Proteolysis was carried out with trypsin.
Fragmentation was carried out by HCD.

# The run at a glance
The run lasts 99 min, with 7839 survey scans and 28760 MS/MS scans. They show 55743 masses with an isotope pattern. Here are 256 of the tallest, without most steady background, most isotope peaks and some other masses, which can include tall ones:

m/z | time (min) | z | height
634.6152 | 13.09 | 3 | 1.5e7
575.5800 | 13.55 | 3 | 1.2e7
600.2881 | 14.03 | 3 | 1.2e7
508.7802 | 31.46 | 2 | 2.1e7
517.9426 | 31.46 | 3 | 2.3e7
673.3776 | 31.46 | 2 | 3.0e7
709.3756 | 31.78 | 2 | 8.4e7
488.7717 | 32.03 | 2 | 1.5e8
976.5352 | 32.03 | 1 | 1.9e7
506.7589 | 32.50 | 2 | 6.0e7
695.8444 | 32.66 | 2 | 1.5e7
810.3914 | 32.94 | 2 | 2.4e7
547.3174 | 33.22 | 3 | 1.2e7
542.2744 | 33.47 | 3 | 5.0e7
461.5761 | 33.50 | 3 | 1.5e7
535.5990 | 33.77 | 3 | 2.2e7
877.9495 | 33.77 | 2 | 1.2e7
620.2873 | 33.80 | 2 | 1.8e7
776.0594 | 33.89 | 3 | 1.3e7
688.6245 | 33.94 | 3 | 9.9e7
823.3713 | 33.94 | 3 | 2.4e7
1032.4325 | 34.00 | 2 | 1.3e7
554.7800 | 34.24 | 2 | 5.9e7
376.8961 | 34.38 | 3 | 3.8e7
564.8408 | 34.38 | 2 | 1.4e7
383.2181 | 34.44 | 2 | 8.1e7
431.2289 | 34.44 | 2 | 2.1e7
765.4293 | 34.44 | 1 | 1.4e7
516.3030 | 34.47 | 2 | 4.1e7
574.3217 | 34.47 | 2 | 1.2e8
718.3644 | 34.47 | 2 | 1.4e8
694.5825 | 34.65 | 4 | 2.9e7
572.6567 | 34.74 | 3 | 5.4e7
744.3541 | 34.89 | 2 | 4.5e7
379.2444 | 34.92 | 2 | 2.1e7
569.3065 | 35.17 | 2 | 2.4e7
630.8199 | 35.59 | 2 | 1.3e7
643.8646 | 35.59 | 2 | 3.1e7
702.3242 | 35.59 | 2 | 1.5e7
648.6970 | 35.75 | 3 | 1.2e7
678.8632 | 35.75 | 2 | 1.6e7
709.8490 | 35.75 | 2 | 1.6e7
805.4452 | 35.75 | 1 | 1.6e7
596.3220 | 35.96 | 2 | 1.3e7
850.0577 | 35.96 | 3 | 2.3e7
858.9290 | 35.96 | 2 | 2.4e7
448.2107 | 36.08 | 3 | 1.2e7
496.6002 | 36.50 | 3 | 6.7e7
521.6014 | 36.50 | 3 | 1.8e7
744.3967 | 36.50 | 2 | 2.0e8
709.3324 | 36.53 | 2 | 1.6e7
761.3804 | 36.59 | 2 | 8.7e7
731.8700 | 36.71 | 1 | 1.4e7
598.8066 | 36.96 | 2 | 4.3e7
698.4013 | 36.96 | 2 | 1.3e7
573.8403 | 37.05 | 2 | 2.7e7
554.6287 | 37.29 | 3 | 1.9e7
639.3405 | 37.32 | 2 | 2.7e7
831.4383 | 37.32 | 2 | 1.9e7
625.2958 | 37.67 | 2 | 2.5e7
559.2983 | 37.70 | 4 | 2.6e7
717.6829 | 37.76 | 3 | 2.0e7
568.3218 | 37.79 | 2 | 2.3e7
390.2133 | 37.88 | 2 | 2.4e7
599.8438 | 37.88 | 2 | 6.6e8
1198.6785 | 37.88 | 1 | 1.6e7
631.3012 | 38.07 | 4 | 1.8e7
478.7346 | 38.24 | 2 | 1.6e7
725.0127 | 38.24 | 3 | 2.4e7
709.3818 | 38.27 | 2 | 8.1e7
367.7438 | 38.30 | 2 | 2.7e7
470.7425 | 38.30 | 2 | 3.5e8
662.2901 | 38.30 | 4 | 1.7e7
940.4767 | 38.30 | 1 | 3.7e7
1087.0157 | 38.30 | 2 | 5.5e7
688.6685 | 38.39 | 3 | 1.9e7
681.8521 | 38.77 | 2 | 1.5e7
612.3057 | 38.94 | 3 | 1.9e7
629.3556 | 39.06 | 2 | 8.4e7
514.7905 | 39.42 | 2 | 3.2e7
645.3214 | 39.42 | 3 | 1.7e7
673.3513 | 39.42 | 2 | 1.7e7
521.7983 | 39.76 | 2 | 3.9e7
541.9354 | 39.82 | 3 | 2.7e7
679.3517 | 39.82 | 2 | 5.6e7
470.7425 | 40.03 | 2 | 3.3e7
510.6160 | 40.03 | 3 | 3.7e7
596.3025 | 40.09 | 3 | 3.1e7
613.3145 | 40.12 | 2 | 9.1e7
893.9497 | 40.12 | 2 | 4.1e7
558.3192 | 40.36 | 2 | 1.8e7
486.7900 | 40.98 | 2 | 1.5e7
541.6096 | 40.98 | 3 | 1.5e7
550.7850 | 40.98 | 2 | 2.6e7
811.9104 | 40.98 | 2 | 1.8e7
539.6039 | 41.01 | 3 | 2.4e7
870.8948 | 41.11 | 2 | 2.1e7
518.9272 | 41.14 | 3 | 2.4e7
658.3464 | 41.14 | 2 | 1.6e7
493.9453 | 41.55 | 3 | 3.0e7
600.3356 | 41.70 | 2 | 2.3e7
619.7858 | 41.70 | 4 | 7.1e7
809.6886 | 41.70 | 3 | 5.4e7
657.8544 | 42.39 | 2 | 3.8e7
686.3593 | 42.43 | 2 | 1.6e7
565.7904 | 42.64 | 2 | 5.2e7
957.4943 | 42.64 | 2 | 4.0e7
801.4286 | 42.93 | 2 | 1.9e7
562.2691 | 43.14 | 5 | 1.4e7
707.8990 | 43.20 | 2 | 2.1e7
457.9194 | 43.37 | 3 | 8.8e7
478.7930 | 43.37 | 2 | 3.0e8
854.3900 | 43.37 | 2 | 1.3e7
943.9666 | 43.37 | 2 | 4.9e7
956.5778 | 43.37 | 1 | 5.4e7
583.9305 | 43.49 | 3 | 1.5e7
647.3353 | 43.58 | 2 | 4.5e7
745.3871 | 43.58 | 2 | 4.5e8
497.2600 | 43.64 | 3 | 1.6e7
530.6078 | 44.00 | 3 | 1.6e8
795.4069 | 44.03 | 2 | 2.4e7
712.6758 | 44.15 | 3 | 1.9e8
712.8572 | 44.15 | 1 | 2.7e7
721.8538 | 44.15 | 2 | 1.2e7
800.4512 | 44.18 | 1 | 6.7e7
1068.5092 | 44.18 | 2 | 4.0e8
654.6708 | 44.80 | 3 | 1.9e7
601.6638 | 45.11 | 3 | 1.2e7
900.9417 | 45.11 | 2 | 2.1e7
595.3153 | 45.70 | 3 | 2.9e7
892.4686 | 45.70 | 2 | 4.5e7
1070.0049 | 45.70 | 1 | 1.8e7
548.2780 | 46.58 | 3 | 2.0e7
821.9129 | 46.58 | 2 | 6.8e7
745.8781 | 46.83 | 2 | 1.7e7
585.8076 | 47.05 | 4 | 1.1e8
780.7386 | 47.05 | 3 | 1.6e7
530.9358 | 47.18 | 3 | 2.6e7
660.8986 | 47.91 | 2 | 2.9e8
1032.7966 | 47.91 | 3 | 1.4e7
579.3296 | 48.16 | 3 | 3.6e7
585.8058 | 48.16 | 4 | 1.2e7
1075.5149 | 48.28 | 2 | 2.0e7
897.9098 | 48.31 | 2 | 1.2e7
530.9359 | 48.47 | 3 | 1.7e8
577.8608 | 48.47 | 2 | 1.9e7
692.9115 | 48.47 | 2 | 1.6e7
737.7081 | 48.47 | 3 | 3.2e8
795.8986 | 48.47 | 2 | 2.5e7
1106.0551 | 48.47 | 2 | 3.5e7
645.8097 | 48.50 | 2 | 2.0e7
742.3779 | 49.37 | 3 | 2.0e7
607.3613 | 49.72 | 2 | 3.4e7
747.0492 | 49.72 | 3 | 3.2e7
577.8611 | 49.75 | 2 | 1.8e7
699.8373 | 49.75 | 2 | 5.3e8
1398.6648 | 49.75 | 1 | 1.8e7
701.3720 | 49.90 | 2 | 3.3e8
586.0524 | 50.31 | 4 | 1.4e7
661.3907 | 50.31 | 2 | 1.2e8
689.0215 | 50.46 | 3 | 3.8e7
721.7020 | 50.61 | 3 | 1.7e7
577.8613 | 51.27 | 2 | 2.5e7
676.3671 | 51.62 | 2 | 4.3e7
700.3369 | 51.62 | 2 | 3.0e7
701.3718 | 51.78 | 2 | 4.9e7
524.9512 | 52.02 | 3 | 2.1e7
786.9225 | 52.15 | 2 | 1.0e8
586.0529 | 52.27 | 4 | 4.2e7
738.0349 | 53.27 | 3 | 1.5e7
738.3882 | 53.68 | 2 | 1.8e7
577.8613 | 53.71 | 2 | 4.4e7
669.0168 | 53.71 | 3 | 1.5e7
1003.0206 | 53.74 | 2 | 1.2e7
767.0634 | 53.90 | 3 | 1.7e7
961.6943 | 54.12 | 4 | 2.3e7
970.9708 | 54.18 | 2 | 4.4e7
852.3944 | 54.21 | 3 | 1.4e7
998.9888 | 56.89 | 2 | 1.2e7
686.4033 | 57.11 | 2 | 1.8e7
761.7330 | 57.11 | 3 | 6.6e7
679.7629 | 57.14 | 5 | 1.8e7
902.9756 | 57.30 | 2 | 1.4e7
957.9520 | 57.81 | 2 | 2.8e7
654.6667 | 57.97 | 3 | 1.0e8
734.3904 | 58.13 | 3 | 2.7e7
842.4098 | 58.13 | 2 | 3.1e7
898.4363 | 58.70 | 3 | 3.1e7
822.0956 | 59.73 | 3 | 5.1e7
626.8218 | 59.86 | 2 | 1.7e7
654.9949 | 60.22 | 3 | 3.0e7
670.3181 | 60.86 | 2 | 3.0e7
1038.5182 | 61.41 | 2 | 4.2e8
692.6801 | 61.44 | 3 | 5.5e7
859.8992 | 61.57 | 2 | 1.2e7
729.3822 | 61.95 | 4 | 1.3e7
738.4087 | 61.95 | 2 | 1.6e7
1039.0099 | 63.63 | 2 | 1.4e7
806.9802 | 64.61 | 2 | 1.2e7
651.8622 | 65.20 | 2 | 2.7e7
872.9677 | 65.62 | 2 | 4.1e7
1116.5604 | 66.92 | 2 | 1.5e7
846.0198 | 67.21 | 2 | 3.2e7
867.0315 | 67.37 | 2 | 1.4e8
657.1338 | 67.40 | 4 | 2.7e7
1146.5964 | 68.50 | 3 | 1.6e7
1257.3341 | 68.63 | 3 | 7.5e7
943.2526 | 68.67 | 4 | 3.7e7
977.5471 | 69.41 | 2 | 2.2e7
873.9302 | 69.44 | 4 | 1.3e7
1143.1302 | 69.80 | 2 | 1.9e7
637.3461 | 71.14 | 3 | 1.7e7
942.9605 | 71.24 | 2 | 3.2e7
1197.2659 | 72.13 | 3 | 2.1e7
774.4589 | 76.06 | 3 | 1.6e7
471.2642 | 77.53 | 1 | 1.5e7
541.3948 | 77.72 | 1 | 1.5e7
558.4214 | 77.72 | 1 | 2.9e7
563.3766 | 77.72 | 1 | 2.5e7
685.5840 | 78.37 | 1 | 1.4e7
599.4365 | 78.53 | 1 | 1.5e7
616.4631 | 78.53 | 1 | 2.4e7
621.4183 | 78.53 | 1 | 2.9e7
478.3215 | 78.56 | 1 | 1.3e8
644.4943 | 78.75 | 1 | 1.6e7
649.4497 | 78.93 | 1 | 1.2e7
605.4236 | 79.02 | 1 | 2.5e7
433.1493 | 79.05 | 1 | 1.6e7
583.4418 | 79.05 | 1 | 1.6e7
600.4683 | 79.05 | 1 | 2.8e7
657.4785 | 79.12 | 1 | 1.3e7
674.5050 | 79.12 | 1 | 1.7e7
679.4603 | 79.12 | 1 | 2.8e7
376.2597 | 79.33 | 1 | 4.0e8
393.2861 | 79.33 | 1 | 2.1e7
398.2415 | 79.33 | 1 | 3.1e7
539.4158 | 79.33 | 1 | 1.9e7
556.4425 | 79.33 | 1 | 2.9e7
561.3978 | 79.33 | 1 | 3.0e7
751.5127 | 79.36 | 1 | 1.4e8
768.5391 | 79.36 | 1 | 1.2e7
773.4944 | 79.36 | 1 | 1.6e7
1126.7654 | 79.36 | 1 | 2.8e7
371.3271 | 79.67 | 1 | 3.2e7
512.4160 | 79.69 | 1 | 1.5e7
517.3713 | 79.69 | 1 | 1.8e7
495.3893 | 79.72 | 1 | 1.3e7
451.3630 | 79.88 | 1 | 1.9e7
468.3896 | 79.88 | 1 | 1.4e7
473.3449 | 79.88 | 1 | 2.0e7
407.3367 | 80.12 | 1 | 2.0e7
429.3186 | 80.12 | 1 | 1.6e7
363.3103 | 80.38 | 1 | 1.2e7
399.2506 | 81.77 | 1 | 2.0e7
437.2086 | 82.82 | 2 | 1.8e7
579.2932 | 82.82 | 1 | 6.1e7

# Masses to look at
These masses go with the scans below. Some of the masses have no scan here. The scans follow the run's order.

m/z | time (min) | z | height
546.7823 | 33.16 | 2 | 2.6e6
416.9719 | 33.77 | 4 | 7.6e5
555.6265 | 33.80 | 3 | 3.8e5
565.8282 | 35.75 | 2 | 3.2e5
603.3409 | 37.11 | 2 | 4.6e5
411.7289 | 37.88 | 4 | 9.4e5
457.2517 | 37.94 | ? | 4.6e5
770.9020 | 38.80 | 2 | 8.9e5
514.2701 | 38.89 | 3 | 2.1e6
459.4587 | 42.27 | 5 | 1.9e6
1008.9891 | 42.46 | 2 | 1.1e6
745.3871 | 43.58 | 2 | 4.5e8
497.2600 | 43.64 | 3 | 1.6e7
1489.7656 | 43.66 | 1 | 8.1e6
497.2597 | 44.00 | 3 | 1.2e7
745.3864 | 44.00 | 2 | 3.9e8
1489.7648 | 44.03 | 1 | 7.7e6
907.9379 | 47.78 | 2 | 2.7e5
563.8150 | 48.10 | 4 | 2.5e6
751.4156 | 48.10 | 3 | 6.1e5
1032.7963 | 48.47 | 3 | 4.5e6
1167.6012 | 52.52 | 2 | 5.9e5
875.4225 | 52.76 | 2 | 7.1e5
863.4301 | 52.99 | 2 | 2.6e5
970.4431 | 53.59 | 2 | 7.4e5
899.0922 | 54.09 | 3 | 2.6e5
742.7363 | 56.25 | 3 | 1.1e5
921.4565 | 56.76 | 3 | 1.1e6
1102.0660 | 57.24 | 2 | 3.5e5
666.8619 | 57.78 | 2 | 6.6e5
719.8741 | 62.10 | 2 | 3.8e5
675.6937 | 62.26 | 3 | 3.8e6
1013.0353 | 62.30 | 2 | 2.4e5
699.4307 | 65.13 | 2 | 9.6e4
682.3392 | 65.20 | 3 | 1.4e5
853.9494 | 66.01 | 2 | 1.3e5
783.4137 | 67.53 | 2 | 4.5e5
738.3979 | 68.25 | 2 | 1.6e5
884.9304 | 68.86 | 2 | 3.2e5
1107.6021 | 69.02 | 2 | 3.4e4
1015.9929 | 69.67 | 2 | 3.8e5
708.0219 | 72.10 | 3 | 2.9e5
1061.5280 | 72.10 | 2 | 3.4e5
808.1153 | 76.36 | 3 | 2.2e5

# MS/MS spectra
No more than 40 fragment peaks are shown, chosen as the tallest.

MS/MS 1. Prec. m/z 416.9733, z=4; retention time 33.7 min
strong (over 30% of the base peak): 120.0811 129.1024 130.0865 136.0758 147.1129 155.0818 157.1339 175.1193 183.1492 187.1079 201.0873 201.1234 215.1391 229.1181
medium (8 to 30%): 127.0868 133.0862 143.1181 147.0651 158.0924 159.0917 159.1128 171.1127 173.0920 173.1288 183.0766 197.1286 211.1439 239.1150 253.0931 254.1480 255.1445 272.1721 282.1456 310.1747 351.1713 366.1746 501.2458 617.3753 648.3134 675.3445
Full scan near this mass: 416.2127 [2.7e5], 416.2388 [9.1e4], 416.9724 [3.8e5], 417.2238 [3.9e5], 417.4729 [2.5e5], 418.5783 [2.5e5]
Marked peaks: y1-H2O 129.1024; y1-NH3 130.0865; imm(Y) 136.0758; y1 147.1129; a2 173.0920; b2-H2O 183.0766; b2 201.0873; b3-H2O 282.1456; y2 310.1747; internal HDL 366.1746; y5 675.3445
Peptide: EAVELPLTHHDLYK (fairly high)

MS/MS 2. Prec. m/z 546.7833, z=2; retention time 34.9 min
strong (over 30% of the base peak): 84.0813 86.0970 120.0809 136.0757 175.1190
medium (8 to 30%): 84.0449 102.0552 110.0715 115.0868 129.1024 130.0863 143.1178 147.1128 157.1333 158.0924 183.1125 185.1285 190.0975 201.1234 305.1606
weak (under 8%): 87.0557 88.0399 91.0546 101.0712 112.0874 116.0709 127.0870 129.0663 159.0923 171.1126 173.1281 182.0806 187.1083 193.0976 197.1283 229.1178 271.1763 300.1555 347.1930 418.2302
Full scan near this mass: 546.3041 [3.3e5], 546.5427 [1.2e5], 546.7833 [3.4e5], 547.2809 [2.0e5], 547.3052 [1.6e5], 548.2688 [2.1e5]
Marked peaks: imm(E-H2O) 84.0449; imm(K-NH3) 84.0813; imm(L/I) 86.0970; imm(D) 88.0399; a1 102.0552; imm(F) 120.0809; y1-H2O 129.1024; y1-NH3 130.0863; internal VA-CO 143.1178; y1 147.1128; internal IA-CO 157.1333; internal VA 171.1126; internal IA 185.1285; a2 201.1234; b2 229.1178; b3 300.1555; y3 347.1930; y4 418.2302
Peptide: EVAFDIAAEK (high)

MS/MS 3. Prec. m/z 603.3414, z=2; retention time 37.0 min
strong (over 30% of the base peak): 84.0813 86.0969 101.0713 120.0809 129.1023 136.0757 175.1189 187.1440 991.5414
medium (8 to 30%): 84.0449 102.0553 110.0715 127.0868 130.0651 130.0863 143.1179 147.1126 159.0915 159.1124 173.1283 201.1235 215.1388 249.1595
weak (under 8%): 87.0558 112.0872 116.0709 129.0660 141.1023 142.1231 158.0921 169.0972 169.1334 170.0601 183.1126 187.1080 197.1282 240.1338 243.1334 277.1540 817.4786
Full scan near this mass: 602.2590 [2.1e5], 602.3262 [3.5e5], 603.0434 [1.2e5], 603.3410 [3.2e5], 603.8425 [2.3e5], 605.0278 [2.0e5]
Marked peaks: imm(E-H2O) 84.0449; imm(L/I) 86.0969; imm(E) 102.0553; imm(R-NH3) 112.0872; y1-NH3 158.0921; y1 175.1189; a2 187.1440; b2-H2O 197.1282; b2 215.1388; y7 817.4786; y9 991.5414
Peptide: TISSSSLEIIR (fairly high)

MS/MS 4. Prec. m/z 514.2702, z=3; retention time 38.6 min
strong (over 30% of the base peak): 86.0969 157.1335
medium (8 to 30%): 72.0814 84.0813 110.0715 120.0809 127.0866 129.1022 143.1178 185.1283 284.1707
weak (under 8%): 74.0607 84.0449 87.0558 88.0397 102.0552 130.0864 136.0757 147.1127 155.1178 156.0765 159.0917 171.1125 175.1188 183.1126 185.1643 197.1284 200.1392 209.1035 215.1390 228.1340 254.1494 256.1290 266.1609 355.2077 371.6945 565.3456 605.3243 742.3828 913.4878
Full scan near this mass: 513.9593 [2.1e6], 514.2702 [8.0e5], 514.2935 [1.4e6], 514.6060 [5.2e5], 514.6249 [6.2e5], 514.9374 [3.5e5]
Marked peaks: imm(T) 74.0607; imm(E-H2O) 84.0449; imm(L/I) 86.0969; a1 87.0558; imm(E) 102.0552; imm(H) 110.0715; y1 175.1188; a2 200.1392; b2 228.1340; y6²⁺ 371.6945; y5 605.3243; y6 742.3828
Peptide: NLELESLHESLTR (fairly high)

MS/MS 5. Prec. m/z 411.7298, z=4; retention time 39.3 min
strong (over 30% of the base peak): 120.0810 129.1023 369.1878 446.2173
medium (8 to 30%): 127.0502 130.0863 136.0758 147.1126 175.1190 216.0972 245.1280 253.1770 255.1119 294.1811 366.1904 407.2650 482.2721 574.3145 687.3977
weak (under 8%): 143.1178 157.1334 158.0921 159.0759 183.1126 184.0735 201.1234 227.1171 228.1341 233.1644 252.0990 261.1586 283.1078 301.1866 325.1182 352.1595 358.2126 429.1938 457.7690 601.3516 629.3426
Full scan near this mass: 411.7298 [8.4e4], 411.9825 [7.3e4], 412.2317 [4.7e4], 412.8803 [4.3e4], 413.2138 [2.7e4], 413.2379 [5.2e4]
Marked peaks: imm(F) 120.0810; y1-NH3 158.0921; internal TG 159.0759; y1 175.1190; internal TGG 216.0972; internal GGL 228.1341; internal LF-CO 233.1644; internal LF 261.1586; b3-NH3 352.1595; b3 369.1878; y3-NH3 429.1938; y3 446.2173; y8²⁺ 457.7690; b4 482.2721; y4 574.3145; b5 629.3426; y5 687.3977
Peptide: RPDLFTGGLLKPC[Propionamide]R (medium)

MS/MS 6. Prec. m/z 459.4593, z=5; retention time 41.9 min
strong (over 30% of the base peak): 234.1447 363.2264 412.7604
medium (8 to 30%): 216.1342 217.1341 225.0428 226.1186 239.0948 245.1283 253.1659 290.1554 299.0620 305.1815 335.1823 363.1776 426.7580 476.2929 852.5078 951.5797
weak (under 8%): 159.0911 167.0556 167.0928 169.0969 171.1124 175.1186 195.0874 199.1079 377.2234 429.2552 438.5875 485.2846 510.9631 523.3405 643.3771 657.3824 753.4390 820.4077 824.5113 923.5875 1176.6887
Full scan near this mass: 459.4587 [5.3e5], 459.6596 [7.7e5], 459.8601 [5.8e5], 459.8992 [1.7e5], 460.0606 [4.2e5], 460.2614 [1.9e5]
Marked peaks: no assignments
Peptide: no reliable match

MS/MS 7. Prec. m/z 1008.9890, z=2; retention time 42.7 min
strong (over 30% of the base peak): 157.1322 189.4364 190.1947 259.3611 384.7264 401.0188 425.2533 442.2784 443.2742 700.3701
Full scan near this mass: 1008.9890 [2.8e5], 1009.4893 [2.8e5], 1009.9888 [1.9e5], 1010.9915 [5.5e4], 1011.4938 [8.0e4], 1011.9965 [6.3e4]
Marked peaks: a2 157.1322; y4-NH3 425.2533; y4 442.2784; y6 700.3701
Peptide: ALIDATSSDSNLEEEPGIR (low)

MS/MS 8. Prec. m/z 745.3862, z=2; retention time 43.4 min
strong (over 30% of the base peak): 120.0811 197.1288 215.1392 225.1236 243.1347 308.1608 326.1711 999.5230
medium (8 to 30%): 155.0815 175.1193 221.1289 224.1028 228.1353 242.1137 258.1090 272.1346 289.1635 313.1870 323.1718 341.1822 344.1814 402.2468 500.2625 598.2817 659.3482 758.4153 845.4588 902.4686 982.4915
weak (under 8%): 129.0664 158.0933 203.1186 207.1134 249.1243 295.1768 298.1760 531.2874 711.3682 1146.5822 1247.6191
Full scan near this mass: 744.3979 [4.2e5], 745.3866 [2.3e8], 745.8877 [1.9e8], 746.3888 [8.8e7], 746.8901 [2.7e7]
Marked peaks: imm(F) 120.0811; internal PG 155.0815; y1-NH3 158.0933; y1 175.1193; a2 215.1392; internal TF-CO 221.1289; internal PGS-H2O 224.1028; b2-H2O 225.1236; internal VQ 228.1353; internal PGS 242.1137; b2 243.1347; internal TF 249.1243; internal QE 258.1090; y2-NH3 272.1346; y2 289.1635; b3-H2O 326.1711; internal PGSV 341.1822; b3 344.1814; y3 402.2468; y9²⁺ 500.2625; y4 531.2874; internal PGSVQE 598.2817; y5 659.3482; y6 758.4153; y7 845.4588; y8 902.4686; y9-NH3 982.4915; y9 999.5230; y10 1146.5822
Peptide: ELTFPGSVQEINR (high)

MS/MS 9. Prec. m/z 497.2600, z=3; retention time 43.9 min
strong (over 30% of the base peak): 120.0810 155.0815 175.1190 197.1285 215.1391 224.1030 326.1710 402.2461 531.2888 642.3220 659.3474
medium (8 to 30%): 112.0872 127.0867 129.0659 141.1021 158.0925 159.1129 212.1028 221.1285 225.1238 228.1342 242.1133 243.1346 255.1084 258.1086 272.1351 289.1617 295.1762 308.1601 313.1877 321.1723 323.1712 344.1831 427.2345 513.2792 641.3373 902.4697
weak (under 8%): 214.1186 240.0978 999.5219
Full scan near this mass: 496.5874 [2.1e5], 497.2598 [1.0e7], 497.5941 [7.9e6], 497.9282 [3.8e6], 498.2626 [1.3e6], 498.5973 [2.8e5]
The same neutral mass as scan 8, at another charge. Shared peaks include scan 8's b3, y1, y2, y3, y4, y5, y8 and y9.
Marked peaks: imm(R-NH3) 112.0872; imm(F) 120.0810; internal PG-CO 127.0867; internal PG 155.0815; y1-NH3 158.0925; y1 175.1190; a2 215.1391; internal PGS-H2O 224.1030; b2-H2O 225.1238; internal VQ 228.1342; internal QE-H2O 240.0978; internal PGS 242.1133; b2 243.1346; internal QE 258.1086; y2-NH3 272.1351; y2 289.1617; y5-H2O²⁺ 321.1723; b3-H2O 326.1710; b3 344.1831; y3 402.2461; y4-H2O 513.2792; y4 531.2888; y5-H2O 641.3373; y5-NH3 642.3220; y5 659.3474; y8 902.4697; y9 999.5219
Peptide: ELTFPGSVQEINR (high)

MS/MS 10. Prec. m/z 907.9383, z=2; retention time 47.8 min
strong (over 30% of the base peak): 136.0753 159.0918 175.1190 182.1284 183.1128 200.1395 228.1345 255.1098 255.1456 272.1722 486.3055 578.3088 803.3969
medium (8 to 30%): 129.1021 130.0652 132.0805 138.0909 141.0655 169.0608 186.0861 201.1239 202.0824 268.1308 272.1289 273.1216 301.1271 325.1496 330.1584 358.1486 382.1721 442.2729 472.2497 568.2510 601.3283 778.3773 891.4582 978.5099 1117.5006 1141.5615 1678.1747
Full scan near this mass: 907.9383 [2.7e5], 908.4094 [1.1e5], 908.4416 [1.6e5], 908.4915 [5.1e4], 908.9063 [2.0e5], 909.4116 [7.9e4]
Marked peaks: imm(W) 159.0918; y1 175.1190; a2 200.1395; b2 228.1345; y2-NH3 255.1456; b3-NH3 268.1308; y2 272.1722; internal GGW 301.1271; b4-NH3 325.1496; internal GGGW 358.1486; b5-NH3 382.1721; y4 486.3055; b6-NH3 568.2510; y5 601.3283; y7 803.3969; y10 1117.5006
Peptide: QVGGGWLAQDSDDLTPR (fairly high)

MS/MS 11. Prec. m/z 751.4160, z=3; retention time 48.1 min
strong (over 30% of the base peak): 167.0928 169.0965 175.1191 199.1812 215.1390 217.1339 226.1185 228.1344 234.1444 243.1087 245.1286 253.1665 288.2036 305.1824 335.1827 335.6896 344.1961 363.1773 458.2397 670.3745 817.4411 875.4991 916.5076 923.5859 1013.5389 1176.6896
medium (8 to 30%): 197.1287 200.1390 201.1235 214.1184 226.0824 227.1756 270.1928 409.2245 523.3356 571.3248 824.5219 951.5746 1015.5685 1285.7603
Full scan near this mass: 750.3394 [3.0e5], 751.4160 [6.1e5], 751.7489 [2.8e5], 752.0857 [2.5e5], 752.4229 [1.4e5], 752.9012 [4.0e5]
Marked peaks: b3-H2O²⁺ 175.1191; y4-NH3²⁺ 201.1235; internal PAG 226.1185; y2 234.1444; b2-NH3 253.1665; b2 270.1928; y3 305.1824; b6²⁺ 335.6896; internal PFV 344.1961; internal PAGH 363.1773; b7²⁺ 409.2245; internal PFVN 458.2397; b5 523.3356; internal PFVNI 571.3248; b6 670.3745; b7 817.4411; y8 875.4991; b8 916.5076; b9-CH4SO 951.5746; b9 1015.5685; b12-CH4SO 1176.6896
Peptide: LRPGVM[Oxidation]FVVPAGHPFVNIASK (fairly high)

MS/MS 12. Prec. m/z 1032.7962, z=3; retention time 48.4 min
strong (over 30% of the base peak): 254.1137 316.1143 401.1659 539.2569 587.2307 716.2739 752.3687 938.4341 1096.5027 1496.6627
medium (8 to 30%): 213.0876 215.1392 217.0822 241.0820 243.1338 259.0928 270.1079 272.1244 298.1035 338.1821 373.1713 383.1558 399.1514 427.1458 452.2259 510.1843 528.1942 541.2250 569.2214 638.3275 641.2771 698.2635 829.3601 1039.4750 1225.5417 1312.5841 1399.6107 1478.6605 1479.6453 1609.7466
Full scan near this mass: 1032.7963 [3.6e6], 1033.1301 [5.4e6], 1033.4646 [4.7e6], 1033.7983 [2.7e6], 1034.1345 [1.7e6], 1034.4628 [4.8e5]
Marked peaks: no assignments
Peptide: not identified

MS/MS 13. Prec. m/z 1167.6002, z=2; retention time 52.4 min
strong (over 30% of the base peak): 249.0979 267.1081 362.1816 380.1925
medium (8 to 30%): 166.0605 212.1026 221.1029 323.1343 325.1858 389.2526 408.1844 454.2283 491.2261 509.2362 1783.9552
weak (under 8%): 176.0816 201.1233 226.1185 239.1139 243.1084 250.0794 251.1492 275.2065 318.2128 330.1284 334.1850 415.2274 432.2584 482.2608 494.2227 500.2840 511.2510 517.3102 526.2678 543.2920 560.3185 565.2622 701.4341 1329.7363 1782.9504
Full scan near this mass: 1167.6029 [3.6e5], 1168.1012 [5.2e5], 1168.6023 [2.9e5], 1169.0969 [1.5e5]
Marked peaks: no assignments
Peptide: none found

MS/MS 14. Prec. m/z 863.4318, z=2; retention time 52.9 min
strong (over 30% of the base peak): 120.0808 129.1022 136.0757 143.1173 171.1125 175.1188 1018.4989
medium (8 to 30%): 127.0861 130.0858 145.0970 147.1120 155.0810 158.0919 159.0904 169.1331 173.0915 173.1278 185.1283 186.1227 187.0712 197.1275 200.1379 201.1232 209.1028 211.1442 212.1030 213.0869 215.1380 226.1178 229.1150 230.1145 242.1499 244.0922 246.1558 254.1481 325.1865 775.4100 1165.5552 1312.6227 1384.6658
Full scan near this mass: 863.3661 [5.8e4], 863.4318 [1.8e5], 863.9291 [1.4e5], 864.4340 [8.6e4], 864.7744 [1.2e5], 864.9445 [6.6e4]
Marked peaks: imm(F) 120.0808; a2 143.1173; internal AT-CO 145.0970; internal AT-H2O 155.0810; y1-NH3 158.0919; b2 171.1125; internal AT 173.0915; internal SL-CO 173.1278; y1 175.1188; internal LA 185.1283; internal SL 201.1232; b3 242.1499; internal NE 244.0922; y2 246.1558; b4-H2O 325.1865; y7 775.4100; y9 1018.4989; y10 1165.5552; y11 1312.6227
Peptide: GLATAFFNENNTSLAR (high)

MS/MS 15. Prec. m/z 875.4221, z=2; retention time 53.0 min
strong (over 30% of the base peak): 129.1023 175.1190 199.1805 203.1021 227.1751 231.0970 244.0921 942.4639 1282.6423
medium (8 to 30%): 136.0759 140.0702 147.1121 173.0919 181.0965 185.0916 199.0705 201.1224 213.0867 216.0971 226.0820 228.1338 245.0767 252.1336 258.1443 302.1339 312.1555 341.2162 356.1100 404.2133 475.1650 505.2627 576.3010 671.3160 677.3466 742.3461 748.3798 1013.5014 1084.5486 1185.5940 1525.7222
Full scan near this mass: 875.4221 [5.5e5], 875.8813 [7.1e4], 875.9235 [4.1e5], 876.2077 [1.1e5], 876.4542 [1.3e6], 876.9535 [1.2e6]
Marked peaks: y1-H2O 129.1023; y1 147.1121; a2 203.1021; b2-H2O 213.0867; b2 231.0970; y2-H2O 258.1443; internal TEA 302.1339; y4 404.2133; b4 475.1650; y5 505.2627; y6 576.3010; y7 677.3466; y8 748.3798
Peptide: TEEDLTEAIATATGAEK (high)

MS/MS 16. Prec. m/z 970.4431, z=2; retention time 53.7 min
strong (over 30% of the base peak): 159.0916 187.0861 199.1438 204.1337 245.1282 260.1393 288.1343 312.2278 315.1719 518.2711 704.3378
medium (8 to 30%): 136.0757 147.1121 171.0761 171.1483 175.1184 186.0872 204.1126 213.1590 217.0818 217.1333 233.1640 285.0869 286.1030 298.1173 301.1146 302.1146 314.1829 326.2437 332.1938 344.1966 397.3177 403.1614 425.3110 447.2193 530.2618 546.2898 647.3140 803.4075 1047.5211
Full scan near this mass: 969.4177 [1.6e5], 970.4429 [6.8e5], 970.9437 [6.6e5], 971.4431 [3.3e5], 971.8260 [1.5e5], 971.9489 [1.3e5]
Marked peaks: y1 147.1121; imm(W) 159.0916; internal QG 186.0872; y2 204.1337; internal DT 217.0818; internal PF-CO 217.1333; internal PF 245.1282; a2 260.1393; b2 288.1343; internal WD 302.1146; y3-H2O 314.1829; y3-NH3 315.1719; y3 332.1938; internal PFV 344.1966; b3 403.1614; y4 518.2711; internal PFVGE 530.2618; y5 647.3140; y6 704.3378; y7 803.4075; y9 1047.5211
Peptide: TWDTSAGSSPFVGEWQGK (high)

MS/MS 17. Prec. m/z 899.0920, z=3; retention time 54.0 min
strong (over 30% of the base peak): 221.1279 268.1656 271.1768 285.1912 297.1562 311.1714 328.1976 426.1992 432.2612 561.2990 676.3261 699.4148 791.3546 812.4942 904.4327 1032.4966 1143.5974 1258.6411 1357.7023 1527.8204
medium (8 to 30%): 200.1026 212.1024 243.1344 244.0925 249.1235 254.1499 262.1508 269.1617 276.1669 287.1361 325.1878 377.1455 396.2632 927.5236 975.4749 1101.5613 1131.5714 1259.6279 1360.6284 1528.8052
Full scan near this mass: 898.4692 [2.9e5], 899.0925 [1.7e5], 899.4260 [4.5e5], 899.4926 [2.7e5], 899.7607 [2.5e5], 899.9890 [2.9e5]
Marked peaks: b2-NH3 268.1656; y2 276.1669; b2 285.1912; internal TGQ 287.1361; internal FND 377.1455; y4 432.2612; y5 561.2990; y6 676.3261; y7 791.3546; y8 904.4327; y9 975.4749; y10 1032.4966; y11 1131.5714; y13 1360.6284
Peptide: LK[Carbamyl]AADQMTGQTFNDVGALDDEGVTR (low)

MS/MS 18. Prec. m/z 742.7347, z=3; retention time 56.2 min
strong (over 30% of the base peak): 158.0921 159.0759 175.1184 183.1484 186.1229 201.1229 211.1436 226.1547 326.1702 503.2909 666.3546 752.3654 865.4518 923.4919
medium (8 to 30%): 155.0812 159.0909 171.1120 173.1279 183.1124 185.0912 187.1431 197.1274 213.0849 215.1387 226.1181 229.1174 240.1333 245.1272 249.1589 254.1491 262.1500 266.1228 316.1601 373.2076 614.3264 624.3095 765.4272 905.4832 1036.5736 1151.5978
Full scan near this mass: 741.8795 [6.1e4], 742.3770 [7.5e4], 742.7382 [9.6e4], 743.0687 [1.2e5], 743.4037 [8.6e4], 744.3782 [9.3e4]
Marked peaks: y1-NH3 158.0921; b2 159.0759; internal IG 171.1120; internal SL-CO 173.1279; y1 175.1184; internal SL-H2O 183.1124; internal LP-CO 183.1484; internal SL 201.1229; internal LP 211.1436; internal ID 229.1174; internal QH 266.1228; y3-NH3 316.1601; internal PID 326.1702; y5 503.2909; b6 624.3095; y6 666.3546; b7 752.3654; y7 765.4272; b8 865.4518; y9-H2O 905.4832; y9 923.4919; y10 1036.5736; y11 1151.5978
Peptide: TGSLQHQLPIDIGTVYGISAR (high)

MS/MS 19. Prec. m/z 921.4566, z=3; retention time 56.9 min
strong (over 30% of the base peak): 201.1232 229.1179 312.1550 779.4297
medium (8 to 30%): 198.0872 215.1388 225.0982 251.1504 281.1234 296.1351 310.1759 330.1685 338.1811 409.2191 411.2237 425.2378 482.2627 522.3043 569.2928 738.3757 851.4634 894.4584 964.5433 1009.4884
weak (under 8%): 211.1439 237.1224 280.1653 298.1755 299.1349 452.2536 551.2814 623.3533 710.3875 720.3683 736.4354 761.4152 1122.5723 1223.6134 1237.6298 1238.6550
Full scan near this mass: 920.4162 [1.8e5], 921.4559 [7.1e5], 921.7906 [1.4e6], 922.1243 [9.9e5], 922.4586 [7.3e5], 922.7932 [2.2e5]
Marked peaks: no assignments
Peptide: unassigned

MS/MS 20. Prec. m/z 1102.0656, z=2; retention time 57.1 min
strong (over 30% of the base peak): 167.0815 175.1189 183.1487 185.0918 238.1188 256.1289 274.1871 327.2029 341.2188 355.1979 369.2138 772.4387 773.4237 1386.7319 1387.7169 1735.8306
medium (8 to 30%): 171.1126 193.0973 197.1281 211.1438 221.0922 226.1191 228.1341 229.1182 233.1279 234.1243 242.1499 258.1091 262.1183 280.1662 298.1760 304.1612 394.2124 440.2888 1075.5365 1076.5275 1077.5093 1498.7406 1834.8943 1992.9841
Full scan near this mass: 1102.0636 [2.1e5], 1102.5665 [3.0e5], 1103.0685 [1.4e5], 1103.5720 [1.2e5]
Marked peaks: y1 175.1189; a2 183.1487; b2 211.1438; internal AVG 228.1341; internal PSA-H2O 238.1188; internal PSA 256.1289; b3-H2O 280.1662; b3 298.1760; y2 304.1612; a4 341.2188; internal PSAV 355.1979; b4 369.2138; y7 773.4237; y10 1076.5275; y13 1387.7169; y14-NH3 1498.7406; y16 1735.8306; y17 1834.8943; y19 1992.9841
Peptide: IPSAVGYQPTLSTDLGGLQ[Deamidated]ER (low) or IPSAVGYQ[Deamidated]PTLSTDLGGLQER (very low)
The site of the modification is ambiguous.

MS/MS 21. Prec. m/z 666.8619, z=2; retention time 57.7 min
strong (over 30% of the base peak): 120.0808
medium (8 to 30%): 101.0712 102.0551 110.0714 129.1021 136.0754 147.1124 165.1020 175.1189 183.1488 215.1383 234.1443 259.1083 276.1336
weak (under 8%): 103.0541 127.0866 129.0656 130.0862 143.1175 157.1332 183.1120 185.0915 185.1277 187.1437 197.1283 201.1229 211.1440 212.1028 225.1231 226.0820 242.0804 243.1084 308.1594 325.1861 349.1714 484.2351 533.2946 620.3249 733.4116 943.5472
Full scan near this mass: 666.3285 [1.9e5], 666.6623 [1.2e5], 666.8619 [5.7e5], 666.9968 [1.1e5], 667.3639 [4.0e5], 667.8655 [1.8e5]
Marked peaks: imm(Q) 101.0712; imm(F) 120.0808; y1-H2O 129.1021; y1-NH3 130.0862; y1 147.1124; internal AL-CO 157.1332; internal LS-H2O 183.1120; internal PI-CO 183.1488; internal AL 185.1277; internal LS 201.1229; internal PI 211.1440; internal NP 212.1028; y2 234.1443; internal QN 243.1084; b2-NH3 259.1083; b2 276.1336; internal NPI 325.1861; y3 349.1714; y5 533.2946; y6 620.3249; y7 733.4116; y9 943.5472
Peptide: FQNPILSALDSK (high)

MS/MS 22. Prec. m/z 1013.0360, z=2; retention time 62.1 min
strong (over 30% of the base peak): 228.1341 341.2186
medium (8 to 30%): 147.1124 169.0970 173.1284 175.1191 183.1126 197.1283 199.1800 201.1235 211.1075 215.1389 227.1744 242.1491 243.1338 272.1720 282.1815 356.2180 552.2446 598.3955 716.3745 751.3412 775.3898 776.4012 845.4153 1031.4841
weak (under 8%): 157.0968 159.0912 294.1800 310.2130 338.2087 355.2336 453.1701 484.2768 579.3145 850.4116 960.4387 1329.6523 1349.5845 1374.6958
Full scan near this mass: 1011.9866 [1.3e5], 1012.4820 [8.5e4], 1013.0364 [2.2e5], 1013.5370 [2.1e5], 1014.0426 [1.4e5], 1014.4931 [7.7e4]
Marked peaks: y1 147.1124; internal VG 157.0968; internal LL-CO 199.1800; b2-NH3 211.1075; internal LE-CO 215.1389; internal LL 227.1744; b2 228.1341; internal QL 242.1491; internal LE 243.1338; y2 294.1800; internal LLE-H2O 338.2087; b3 341.2186; internal QLL 355.2336; internal LLE 356.2180; internal ADEH 453.1701; internal QLLE 484.2768; y5 579.3145; y6 716.3745; y7 845.4153; y8 960.4387; y9 1031.4841; y12 1329.6523
Peptide: VQLLEIAQVADEHVGEFK (high)

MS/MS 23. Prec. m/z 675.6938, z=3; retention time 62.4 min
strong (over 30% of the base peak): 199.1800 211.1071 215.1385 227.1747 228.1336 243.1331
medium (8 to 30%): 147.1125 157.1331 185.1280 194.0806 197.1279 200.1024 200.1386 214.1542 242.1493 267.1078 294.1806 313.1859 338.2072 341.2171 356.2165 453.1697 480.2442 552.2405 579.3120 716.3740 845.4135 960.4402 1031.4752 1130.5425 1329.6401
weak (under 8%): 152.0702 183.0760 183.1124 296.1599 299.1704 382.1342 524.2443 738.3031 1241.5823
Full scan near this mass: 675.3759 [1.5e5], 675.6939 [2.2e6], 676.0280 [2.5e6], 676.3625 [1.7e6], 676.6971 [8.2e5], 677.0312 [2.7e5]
Same neutral mass as scan 22, in a different charge state and at about the same time. Recurring here: that scan's y1, y2, y5, y6, y7, y8, y9 and y12.
Marked peaks: y1 147.1125; internal IA-CO 157.1331; internal IA 185.1280; internal LL-CO 199.1800; internal AQ 200.1024; a2 200.1386; b2-NH3 211.1071; internal QL-CO 214.1542; internal LE-CO 215.1385; internal LL 227.1747; b2 228.1336; internal QL 242.1493; internal LE 243.1331; internal EH 267.1078; y2 294.1806; internal AQV 299.1704; internal IAQ 313.1859; internal LLE-H2O 338.2072; b3 341.2171; internal LLE 356.2165; internal DEH 382.1342; internal ADEH 453.1697; y4 480.2442; y5 579.3120; y6 716.3740; y7 845.4135; y8 960.4402; y9 1031.4752; y10 1130.5425; y11-NH3 1241.5823; y12 1329.6401
Peptide: VQLLEIAQVADEHVGEFK (high)

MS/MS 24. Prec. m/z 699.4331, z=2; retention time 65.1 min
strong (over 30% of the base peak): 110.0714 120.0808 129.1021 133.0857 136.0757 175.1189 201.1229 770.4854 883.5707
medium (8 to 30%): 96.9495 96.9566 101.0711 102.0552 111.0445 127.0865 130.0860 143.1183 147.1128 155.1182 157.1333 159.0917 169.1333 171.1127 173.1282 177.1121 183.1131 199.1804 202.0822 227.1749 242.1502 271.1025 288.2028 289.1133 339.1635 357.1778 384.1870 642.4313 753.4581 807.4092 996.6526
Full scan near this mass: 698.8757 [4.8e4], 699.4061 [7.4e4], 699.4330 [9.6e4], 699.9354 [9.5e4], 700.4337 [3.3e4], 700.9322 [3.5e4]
Marked peaks: imm(Q) 101.0711; a2 173.1282; y1 175.1189; b2-H2O 183.1131; b2 201.1229; internal AVA 242.1502; internal SNS-H2O 271.1025; y2 288.2028; internal SNS 289.1133; b4-H2O 384.1870; y6 642.4313; y7-NH3 753.4581; y7 770.4854; y8 883.5707; y9 996.6526
Peptide: LSNSLIQAVALLR (fairly high)

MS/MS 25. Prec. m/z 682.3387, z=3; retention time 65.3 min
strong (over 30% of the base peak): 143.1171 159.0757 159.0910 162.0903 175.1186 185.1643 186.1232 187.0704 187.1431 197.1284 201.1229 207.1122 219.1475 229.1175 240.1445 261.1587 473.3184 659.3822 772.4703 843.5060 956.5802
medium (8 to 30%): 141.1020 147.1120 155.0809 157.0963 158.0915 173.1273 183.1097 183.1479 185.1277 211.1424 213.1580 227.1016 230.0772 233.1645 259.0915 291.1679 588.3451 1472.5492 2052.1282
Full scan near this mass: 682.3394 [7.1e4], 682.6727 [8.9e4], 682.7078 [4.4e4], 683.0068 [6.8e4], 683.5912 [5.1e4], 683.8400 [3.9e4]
Marked peaks: y1-NH3 158.0915; y1 175.1186; a2 207.1122; y3 473.3184; y4 588.3451; y5 659.3822; y6 772.4703; y7 843.5060; y8 956.5802
Peptide: FSGEEYDNFLALADK[Carbamidomethyl]LR (low)

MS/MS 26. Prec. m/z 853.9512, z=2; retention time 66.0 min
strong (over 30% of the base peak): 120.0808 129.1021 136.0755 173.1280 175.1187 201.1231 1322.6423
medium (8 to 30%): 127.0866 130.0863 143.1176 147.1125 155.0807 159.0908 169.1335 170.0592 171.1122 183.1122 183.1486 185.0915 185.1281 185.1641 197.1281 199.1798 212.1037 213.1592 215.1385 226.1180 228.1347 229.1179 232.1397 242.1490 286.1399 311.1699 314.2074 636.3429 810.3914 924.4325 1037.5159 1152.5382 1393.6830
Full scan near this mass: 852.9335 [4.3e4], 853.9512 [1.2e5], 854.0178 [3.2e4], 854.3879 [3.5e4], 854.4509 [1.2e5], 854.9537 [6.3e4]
Marked peaks: imm(F) 120.0808; internal GL-CO 143.1176; internal GL 171.1122; a2 173.1280; y1 175.1187; b2-H2O 183.1122; internal LA 185.1281; b2 201.1231; internal LN 228.1347; internal LD 229.1179; y2 232.1397; internal LAG 242.1490; internal GLD 286.1399; b3 314.2074; y6 636.3429; y7 810.3914; y8 924.4325; y9 1037.5159; y10 1152.5382; y12 1322.6423; y13 1393.6830
Peptide: SILAGLDLNC[Propionamide]GSFLGR (fairly high)

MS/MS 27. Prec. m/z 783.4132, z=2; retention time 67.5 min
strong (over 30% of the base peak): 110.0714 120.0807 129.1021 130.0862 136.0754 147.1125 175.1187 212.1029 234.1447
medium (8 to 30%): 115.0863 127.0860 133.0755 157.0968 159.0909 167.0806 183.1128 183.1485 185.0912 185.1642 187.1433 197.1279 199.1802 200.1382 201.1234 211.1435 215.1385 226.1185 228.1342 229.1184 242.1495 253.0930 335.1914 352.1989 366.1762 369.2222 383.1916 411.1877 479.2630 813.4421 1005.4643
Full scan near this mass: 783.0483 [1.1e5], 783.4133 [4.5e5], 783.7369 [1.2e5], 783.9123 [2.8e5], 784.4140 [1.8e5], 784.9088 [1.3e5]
Marked peaks: imm(H) 110.0714; y1-H2O 129.1021; y1-NH3 130.0862; y1 147.1125; y2 234.1447; y3 335.1914; internal TLH 352.1989; internal LHD 366.1762; a4 383.1916; b4 411.1877; internal LHDL 479.2630; y7 813.4421; b9 1005.4643
Peptide: [Gln->pyro-Glu]-QDALQTLHDLITSK (fairly high)

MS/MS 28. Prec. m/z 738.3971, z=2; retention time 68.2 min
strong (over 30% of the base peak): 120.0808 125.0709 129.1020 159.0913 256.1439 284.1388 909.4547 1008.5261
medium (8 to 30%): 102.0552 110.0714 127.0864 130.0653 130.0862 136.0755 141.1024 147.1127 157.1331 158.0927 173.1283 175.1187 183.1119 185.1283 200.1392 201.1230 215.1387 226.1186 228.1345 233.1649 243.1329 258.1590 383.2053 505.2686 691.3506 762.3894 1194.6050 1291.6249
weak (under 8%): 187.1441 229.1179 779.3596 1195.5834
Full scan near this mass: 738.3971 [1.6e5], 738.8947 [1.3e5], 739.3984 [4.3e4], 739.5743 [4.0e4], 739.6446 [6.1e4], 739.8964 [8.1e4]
Marked peaks: imm(F) 120.0808; a2 157.1331; y1-NH3 158.0927; imm(W) 159.0913; y1 175.1187; b2 185.1283; y2-H2O 258.1590; internal PWV 383.2053; y4 505.2686; y5 691.3506; y6 762.3894; y7 909.4547; y8 1008.5261; y9 1194.6050
Peptide: AIPWVFAWTQTR (high)

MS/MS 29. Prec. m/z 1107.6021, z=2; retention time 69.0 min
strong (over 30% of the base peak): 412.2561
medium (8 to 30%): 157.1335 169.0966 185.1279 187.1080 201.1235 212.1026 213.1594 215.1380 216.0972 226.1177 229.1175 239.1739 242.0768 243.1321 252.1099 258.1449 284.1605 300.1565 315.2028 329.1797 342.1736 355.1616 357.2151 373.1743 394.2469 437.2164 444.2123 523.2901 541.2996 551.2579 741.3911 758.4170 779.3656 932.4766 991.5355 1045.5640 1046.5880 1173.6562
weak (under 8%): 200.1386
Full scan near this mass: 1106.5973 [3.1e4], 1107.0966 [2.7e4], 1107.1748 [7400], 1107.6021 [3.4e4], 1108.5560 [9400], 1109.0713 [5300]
Marked peaks: a2 157.1335; b2 185.1279; y2-H2O 200.1386; y2-NH3 201.1235; internal SGI 258.1449; b3 300.1565; y3 315.2028; internal SGIV 357.2151; internal LDSG 373.1743; y4-H2O 394.2469; y4 412.2561; b5 444.2123; y5-H2O 523.2901; y5 541.2996
Peptide: ALDSGIVAQAALDVFTVEPPAK via the M+2 peak (fairly high)

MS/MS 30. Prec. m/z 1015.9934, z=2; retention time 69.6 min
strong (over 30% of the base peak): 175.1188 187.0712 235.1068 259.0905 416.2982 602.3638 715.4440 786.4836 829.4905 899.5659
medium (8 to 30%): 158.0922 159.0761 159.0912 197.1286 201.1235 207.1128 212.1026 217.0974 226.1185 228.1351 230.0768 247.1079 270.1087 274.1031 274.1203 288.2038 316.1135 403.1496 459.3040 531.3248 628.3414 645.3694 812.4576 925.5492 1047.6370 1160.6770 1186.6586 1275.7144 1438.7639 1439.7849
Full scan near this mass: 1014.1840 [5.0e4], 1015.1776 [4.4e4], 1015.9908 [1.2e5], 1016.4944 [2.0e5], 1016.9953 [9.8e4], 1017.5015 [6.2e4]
Marked peaks: no assignments
Peptide: unidentified

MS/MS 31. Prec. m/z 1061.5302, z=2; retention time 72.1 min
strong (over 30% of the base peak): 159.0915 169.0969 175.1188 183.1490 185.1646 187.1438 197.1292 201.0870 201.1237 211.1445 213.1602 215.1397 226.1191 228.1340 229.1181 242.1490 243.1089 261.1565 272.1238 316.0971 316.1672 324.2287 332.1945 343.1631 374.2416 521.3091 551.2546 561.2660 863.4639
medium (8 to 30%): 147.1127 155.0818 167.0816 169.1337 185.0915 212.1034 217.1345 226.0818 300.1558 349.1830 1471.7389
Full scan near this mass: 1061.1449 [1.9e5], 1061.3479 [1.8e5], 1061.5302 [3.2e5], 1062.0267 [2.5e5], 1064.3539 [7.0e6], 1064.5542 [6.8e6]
Marked peaks: y1 147.1127; b2 201.1237; internal AAV 242.1490; y2 261.1565; internal EAA 272.1238; internal GLE 300.1558; internal EAAA 343.1631; y3 374.2416; y4 521.3091; y8 863.4639
Peptide: LSNQM[Oxidation]GLEAAVEAAAEFLNK (fairly high)

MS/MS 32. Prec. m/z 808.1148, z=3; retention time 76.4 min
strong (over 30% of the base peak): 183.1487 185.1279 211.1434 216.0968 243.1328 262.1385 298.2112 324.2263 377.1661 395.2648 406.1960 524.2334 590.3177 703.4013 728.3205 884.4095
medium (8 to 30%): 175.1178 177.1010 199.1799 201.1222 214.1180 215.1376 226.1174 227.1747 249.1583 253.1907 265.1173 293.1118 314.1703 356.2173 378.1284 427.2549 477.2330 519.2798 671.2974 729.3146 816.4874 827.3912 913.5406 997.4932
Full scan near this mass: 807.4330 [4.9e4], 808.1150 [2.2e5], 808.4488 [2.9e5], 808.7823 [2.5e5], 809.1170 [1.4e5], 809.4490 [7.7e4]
Marked peaks: internal IP-CO 183.1487; b2 185.1279; internal II-CO 199.1799; internal IP 211.1434; internal GVG 214.1180; internal IE-CO 215.1376; internal SQ 216.0968; internal II 227.1747; internal IE 243.1328; y2 262.1385; internal EY-CO 265.1173; internal EY 293.1118; b3 298.2112; internal IPL 324.2263; internal IIE 356.2173; y3 377.1661; internal FDD 378.1284; internal PLLA 395.2648; internal IEY 406.1960; internal AIIE 427.2549; internal IIEY 519.2798; y4 524.2334; y5 671.2974; b6 703.4013; y6 728.3205; b7 816.4874; y7 827.3912; y8 884.4095; b8 913.5406; y9 997.4932
Peptide: LAIIEYIPLLASQLGVGFFDDK (high)

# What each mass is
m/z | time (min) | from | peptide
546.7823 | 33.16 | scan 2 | EVAFDIAAEK
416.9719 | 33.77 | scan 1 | EAVELPLTHHDLYK
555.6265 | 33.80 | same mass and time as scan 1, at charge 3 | EAVELPLTHHDLYK
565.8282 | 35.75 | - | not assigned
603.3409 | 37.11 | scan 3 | TISSSSLEIIR
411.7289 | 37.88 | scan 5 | RPDLFTGGLLKPC[Propionamide]R (uncertain)
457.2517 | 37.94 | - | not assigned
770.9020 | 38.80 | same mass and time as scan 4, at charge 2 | NLELESLHESLTR
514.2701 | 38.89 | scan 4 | NLELESLHESLTR
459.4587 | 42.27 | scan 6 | not assigned
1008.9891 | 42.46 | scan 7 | ALIDATSSDSNLEEEPGIR (uncertain)
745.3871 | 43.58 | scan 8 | ELTFPGSVQEINR
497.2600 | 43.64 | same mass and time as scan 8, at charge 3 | ELTFPGSVQEINR
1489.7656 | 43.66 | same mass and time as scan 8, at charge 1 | ELTFPGSVQEINR
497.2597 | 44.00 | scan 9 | ELTFPGSVQEINR
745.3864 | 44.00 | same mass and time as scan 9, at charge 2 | ELTFPGSVQEINR
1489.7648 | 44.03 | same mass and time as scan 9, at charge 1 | ELTFPGSVQEINR
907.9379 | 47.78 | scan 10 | QVGGGWLAQDSDDLTPR
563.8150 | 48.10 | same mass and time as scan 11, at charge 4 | LRPGVM[Oxidation]FVVPAGHPFVNIASK
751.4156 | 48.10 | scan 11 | LRPGVM[Oxidation]FVVPAGHPFVNIASK
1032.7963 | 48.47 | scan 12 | not assigned
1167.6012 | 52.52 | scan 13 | not assigned
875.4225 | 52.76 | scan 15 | TEEDLTEAIATATGAEK
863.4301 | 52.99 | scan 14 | GLATAFFNENNTSLAR
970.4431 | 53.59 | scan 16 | TWDTSAGSSPFVGEWQGK
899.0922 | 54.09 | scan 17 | LK[Carbamyl]AADQMTGQTFNDVGALDDEGVTR (only a guess)
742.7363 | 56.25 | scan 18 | TGSLQHQLPIDIGTVYGISAR
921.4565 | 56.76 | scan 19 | not assigned
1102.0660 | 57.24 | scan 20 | IPSAVGYQPTLSTDLGGLQ[Deamidated]ER (uncertain)
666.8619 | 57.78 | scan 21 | FQNPILSALDSK
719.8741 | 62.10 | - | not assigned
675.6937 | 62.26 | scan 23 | VQLLEIAQVADEHVGEFK
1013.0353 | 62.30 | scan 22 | VQLLEIAQVADEHVGEFK
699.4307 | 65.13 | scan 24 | LSNSLIQAVALLR
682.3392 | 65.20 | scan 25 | FSGEEYDNFLALADK[Carbamidomethyl]LR (only a guess)
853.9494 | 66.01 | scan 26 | SILAGLDLNC[Propionamide]GSFLGR
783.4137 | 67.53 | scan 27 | [Gln->pyro-Glu]-QDALQTLHDLITSK
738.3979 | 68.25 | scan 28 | AIPWVFAWTQTR
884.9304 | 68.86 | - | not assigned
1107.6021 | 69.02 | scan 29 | ALDSGIVAQAALDVFTVEPPAK via the M+2 peak
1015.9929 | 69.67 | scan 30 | not assigned
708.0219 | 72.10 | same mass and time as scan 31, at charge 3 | LSNQM[Oxidation]GLEAAVEAAAEFLNK
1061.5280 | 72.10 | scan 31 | LSNQM[Oxidation]GLEAAVEAAAEFLNK
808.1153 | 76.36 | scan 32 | LAIIEYIPLLASQLGVGFFDDK